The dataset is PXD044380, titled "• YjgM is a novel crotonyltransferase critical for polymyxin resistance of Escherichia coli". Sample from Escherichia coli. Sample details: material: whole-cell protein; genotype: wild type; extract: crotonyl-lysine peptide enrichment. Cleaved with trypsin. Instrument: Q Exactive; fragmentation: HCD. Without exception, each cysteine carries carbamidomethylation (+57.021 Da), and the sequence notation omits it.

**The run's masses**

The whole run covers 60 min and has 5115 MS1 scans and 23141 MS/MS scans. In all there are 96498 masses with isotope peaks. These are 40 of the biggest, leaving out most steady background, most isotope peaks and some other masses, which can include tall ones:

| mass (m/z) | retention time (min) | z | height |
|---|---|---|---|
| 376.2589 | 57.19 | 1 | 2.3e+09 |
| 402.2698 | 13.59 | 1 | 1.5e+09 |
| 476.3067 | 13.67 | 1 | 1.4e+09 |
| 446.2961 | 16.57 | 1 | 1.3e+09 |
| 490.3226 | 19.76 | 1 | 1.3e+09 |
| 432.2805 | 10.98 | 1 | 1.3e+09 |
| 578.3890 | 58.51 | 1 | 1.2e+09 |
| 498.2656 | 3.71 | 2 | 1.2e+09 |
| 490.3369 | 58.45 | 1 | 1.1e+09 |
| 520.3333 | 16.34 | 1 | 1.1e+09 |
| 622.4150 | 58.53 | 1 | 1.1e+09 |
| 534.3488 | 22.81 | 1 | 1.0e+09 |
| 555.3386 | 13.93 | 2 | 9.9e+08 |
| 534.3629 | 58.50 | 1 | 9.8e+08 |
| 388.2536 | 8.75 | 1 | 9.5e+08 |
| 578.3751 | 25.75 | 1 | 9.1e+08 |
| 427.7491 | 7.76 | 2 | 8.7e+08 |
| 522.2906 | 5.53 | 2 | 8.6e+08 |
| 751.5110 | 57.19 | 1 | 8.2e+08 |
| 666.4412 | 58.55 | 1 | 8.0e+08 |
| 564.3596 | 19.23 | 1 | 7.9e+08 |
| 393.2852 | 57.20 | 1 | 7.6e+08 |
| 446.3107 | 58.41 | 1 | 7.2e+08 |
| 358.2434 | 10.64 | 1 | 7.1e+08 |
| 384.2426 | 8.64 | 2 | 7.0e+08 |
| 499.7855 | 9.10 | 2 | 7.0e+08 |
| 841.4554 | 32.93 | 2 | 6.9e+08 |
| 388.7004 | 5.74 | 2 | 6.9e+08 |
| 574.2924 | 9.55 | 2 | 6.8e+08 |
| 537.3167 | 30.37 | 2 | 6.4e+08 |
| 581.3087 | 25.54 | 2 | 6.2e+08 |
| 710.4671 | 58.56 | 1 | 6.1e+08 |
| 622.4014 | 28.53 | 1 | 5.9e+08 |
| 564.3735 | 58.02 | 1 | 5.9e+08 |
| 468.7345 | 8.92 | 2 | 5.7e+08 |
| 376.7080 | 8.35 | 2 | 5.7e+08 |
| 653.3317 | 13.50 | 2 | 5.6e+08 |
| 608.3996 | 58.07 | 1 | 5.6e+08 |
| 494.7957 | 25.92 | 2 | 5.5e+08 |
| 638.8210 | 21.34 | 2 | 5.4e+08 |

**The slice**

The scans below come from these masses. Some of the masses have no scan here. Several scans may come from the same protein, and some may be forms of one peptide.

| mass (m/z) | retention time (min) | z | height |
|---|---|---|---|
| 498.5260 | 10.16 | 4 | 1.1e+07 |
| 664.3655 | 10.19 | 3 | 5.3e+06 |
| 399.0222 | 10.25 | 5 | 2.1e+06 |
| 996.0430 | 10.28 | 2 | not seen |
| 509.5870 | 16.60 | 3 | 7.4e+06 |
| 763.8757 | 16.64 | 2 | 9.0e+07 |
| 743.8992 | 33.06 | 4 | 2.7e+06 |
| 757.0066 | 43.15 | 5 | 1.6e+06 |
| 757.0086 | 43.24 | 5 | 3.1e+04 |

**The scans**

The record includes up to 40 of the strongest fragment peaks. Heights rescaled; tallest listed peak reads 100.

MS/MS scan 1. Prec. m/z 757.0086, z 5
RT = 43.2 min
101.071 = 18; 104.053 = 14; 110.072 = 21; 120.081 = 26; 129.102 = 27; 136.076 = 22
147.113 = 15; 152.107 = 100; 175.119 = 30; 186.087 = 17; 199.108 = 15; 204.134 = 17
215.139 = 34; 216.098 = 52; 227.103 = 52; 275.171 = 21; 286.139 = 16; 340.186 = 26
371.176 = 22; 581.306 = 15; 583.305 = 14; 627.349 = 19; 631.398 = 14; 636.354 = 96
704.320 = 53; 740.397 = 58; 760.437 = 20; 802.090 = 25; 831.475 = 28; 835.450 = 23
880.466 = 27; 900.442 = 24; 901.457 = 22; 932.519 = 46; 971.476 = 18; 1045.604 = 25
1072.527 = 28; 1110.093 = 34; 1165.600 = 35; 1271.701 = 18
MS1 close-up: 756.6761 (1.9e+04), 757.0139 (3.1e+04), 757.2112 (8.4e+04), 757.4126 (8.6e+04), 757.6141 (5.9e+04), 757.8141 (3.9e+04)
Sequences that fit: {"TNVPHIFAIGDIVGQPMLAHK[+68.0262]GVHEGHVAAEVIAGK": "strong"}
Interpreted peaks: y1 +K at 147.113; y2 +G at 204.134; y3 +A at 275.171; y16^2 at 835.450; y21^2 at 1110.093; y21^3 at 740.397; y23^3 +GQ at 802.090; b2 +TN at 216.098; b8 at 880.466; b11 +IGD at 1165.600; b11^2 at 583.305; y1-18 at 129.102; int IGD at 286.139; Imm-Q at 101.071; Imm-M at 104.053; Imm-H at 110.072; Imm-F at 120.081

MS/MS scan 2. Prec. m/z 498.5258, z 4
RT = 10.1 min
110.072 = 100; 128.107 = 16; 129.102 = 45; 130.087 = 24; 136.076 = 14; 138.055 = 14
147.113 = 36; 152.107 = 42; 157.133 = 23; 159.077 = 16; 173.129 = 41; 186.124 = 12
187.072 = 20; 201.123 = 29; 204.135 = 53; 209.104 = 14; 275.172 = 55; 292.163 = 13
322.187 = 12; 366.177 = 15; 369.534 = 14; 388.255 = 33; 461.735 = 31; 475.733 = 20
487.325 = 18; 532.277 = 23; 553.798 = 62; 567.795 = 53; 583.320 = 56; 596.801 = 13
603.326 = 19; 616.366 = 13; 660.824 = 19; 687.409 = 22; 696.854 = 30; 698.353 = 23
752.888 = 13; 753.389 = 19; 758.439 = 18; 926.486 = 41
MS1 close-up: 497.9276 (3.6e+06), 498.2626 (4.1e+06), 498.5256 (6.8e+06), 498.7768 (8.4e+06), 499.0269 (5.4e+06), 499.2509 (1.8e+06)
Against scan 1, the neutral mass is about 1789.93 Da lighter. Shared peaks include that scan's y1, y2 and y3.
Sequences that fit: {"LAHK[+68.0262]GVHEGHVAAEVIAGK": "strong"}
Interpreted peaks: y1 +K at 147.113; y2 +G at 204.135; y3 +A at 275.172; y4 +I at 388.255; y5 +V at 487.325; y6 +E at 616.366; y7 +A at 687.409; y8 +A at 758.439; b3 +LAH at 322.187; b10^2 at 567.795; b14^2 at 752.888; y1-18 at 129.102; y1-17 at 130.087; y2-18 at 186.124; a2 at 157.133; int EG-28 at 159.077; int EG at 187.072; int AH at 209.104; int VHE at 366.177; Imm-H at 110.072; b14^2 isotope at 753.389

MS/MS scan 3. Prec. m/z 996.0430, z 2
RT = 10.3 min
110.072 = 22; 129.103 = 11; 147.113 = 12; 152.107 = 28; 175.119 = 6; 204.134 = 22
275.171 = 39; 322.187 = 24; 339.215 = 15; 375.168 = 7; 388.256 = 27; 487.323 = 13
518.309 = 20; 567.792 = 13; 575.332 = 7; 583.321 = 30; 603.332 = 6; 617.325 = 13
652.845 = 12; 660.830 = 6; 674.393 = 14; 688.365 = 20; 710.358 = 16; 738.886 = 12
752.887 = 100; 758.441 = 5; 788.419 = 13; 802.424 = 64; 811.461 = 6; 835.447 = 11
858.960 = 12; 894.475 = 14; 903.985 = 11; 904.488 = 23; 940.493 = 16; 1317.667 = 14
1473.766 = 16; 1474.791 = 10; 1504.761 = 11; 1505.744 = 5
The same neutral mass as scan 2, in a different charge state and at about the same time. Recurring here: scan 2's b10^2, b14^2, y1, y2, y3, y4, y5 and y8.
Sequences that fit: {"LAHK[+68.0262]GVHEGHVAAEVIAGK": "strong"}
Interpreted peaks: y1 +K at 147.113; y2 +G at 204.134; y3 +A at 275.171; y4 +I at 388.256; y5 +V at 487.323; y8 +AAE at 758.441; y15 at 1473.766; y16^2 +K[+68.0262] at 835.447; y17^2 +H at 903.985; b3 +LAH at 322.187; b4 +K[+68.0262] at 518.309; b5 +G at 575.332; b6 +V at 674.393; b7 +H at 811.461; b8 +E at 940.493; b10^2 +GH at 567.792; b11^2 +V at 617.325; b12^2 +A at 652.845; b13^2 +A at 688.365; b14 +E at 1504.761; b14^2 at 752.887; b15^2 +V at 802.424; b16^2 +I at 858.960; b17^2 +A at 894.475; y1-18 at 129.103; Imm-H at 110.072; y17^2 isotope at 904.488

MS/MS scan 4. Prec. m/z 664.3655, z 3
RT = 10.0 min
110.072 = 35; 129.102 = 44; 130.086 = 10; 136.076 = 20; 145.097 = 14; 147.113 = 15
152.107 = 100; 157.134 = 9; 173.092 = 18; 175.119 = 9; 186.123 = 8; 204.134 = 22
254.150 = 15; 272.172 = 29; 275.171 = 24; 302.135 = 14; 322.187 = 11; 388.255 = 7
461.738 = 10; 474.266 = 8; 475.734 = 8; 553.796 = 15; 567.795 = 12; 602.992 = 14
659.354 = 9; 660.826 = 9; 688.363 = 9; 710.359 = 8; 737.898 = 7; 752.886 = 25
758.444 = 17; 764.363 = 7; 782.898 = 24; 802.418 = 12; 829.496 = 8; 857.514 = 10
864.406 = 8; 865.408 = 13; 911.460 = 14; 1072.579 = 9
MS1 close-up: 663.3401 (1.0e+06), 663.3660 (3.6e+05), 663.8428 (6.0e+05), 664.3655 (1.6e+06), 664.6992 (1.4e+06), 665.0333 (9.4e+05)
The same neutral mass as scan 2, in a different charge state and at about the same time. Shared peaks include scan 2's b3, b10^2, b14^2, y1, y2, y3, y4 and y8.
Sequences that fit: {"LAHK[+68.0262]GVHEGHVAAEVIAGK": "strong"}
Interpreted peaks: y1 +K at 147.113; y2 +G at 204.134; y3 +A at 275.171; y4 +I at 388.255; y8 at 758.444; y9 +V at 857.514; y13^2 at 659.354; y17^3 at 602.992; b3 +LAH at 322.187; b10^2 at 567.795; b13^2 +VAA at 688.363; b14^2 +E at 752.886; b15^2 +V at 802.418; y1-18 at 129.102; y1-17 at 130.086; y2-18 at 186.123; a2 at 157.134; Imm-H at 110.072

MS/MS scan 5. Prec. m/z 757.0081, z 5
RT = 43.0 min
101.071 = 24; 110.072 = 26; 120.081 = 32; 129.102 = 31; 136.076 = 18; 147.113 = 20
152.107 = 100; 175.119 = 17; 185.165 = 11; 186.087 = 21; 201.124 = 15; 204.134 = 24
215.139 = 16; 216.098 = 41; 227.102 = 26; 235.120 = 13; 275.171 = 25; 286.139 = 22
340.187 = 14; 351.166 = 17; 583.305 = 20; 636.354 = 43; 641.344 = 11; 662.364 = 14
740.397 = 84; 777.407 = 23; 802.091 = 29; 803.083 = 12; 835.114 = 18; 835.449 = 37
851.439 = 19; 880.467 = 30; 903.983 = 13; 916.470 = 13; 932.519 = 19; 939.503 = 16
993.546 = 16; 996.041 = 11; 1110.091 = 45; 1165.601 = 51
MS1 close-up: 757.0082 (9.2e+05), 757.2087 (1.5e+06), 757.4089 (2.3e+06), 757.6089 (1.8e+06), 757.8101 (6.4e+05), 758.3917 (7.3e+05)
Same precursor as scan 1 and at about the same time. Shared peaks include scan 1's b11^2, y1, y2, y3, y16^2, y21^2, y21^3 and y23^3.
Sequences that fit: {"TNVPHIFAIGDIVGQPMLAHK[+68.0262]GVHEGHVAAEVIAGK": "strong"}
Interpreted peaks: y1 +K at 147.113; y2 +G at 204.134; y3 +A at 275.171; y16^2 at 835.449; y17^2 +H at 903.983; y18^2 +A at 939.503; y19^2 +L at 996.041; y21^2 +PM at 1110.091; y21^3 at 740.397; y23^3 +GQ at 802.091; y24^3 +V at 835.114; b2 +TN at 216.098; b6 at 662.364; b8 +FA at 880.467; b9 +I at 993.546; b11 +GD at 1165.601; b11^2 at 583.305; y1-18 at 129.102; int GQ at 186.087; int PH at 235.120; int IGD at 286.139; Imm-Q at 101.071; Imm-H at 110.072; Imm-F at 120.081

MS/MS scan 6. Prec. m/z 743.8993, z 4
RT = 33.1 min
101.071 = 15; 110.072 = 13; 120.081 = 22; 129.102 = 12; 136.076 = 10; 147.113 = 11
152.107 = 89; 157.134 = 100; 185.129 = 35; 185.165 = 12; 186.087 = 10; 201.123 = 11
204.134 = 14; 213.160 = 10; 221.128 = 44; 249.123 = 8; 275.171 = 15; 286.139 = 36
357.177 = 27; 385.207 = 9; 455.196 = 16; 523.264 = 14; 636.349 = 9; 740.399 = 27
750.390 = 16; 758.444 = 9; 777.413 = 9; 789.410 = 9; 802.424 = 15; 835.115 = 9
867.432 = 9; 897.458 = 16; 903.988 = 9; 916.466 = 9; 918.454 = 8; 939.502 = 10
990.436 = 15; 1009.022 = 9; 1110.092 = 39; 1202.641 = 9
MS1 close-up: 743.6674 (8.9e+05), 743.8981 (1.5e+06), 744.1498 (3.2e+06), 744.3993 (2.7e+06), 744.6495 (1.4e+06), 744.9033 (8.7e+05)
Sequences that fit: {"AIGDIVGQPMLAHK[+68.0262]GVHEGHVAAEVIAGK": "weak"}
Interpreted peaks: y1 +K at 147.113; y2 +G at 204.134; y3 +A at 275.171; y8 at 758.444; y17^2 at 903.988; y18^2 +A at 939.502; y21^2 +PML at 1110.092; y21^3 at 740.399; y23^2 +GQ at 1202.641; y24^3 +V at 835.115; b2 +AI at 185.129; b4 +GD at 357.177; y1-18 at 129.102; a2 at 157.134; int IV-28 at 185.165; int GQ at 186.087; int IV at 213.160; int IGD at 286.139; int GDIV at 385.207; Imm-Q at 101.071; Imm-H at 110.072

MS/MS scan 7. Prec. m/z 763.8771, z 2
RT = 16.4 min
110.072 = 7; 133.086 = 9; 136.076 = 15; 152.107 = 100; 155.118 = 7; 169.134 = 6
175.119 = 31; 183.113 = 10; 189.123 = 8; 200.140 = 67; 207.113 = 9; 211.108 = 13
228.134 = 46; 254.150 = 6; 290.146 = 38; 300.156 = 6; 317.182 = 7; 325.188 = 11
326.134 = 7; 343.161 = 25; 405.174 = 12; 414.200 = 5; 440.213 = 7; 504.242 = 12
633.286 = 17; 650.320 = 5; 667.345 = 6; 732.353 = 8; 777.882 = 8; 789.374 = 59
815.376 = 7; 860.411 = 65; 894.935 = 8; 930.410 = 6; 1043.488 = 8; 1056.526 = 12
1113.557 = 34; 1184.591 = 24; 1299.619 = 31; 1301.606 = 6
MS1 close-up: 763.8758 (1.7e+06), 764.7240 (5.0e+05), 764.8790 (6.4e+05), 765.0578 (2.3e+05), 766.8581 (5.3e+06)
Sequences that fit: {"NLDAGK[+68.0262]AGVEVDDR": "very strong"}
Interpreted peaks: y1 +R at 175.119; y2 +D at 290.146; y3 +D at 405.174; y4 +V at 504.242; y5 +E at 633.286; y6 +V at 732.353; y7 +G at 789.374; y8 +A at 860.411; y9 +K[+68.0262] at 1056.526; y10 +G at 1113.557; y11 +A at 1184.591; y12 +D at 1299.619; b2 +NL at 228.134; b3 +D at 343.161; b4 +A at 414.200; b6 +GK[+68.0262] at 667.345; b2-17 at 211.108; b3-17 at 326.134; a2 at 200.140; int GK[+68.0262] at 254.150; int LDA at 300.156; int AGK[+68.0262] at 325.188; int DAGK[+68.0262] at 440.213

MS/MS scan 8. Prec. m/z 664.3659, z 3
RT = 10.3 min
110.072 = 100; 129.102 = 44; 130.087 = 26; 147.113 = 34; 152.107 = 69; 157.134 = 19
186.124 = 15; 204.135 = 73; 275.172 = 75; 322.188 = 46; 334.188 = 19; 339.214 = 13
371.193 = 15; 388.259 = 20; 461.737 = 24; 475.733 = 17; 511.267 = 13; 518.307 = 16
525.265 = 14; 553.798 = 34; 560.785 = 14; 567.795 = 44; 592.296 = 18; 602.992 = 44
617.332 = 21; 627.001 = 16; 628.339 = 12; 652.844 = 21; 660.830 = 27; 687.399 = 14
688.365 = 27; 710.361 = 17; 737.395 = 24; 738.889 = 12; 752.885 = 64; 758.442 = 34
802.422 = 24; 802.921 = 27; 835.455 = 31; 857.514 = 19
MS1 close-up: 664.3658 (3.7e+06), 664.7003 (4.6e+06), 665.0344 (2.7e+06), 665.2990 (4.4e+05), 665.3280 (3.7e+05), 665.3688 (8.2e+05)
The same precursor as scan 4 and at about the same time. The peaks in common include that scan's b15^2, y1, y2, y3, y4, y8, y9 and y17^3.
Sequences that fit: {"LAHK[+68.0262]GVHEGHVAAEVIAGK": "strong"}
Interpreted peaks: y1 +K at 147.113; y2 +G at 204.135; y3 +A at 275.172; y4 +I at 388.259; y7 +AEV at 687.399; y8 +A at 758.442; y9 +V at 857.514; y15^2 at 737.395; y16^2 +K[+68.0262] at 835.455; y17^3 +H at 602.992; b3 +LAH at 322.188; b4 +K[+68.0262] at 518.307; b10^2 at 567.795; b11^2 +V at 617.332; b12^2 +A at 652.844; b13^2 +A at 688.365; b14^2 +E at 752.885; b15^2 +V at 802.422; y1-18 at 129.102; y1-17 at 130.087; y2-18 at 186.124; a2 at 157.134; int HK[+68.0262] at 334.188; int VAAE at 371.193; Imm-H at 110.072; b15^2 isotope at 802.921

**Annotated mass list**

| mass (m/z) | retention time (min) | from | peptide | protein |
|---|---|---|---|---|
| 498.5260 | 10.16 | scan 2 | LAHK[+68.0262]GVHEGHVAAEVIAGK | lpdA |
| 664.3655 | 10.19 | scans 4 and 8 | LAHK[+68.0262]GVHEGHVAAEVIAGK | lpdA |
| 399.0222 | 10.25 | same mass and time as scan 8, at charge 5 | LAHK[+68.0262]GVHEGHVAAEVIAGK | lpdA |
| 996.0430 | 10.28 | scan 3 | LAHK[+68.0262]GVHEGHVAAEVIAGK | lpdA |
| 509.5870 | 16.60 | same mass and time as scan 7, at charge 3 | NLDAGK[+68.0262]AGVEVDDR | lpdA |
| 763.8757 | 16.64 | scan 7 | NLDAGK[+68.0262]AGVEVDDR | lpdA |
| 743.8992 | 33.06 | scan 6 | AIGDIVGQPMLAHK[+68.0262]GVHEGHVAAEVIAGK (only a guess) | lpdA, if the peptide is right |
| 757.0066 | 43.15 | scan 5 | TNVPHIFAIGDIVGQPMLAHK[+68.0262]GVHEGHVAAEVIAGK | lpdA |
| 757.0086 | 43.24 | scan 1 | TNVPHIFAIGDIVGQPMLAHK[+68.0262]GVHEGHVAAEVIAGK | lpdA |

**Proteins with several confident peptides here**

- Scans 1, 2, 3, 4, 5, 7 and 8: 3 peptides of Dihydrolipoyl dehydrogenase (lpdA, P0A9P2). These scans cover residues 279-292 and 303-338 of its 474 residues. Scan 6 may belong here too.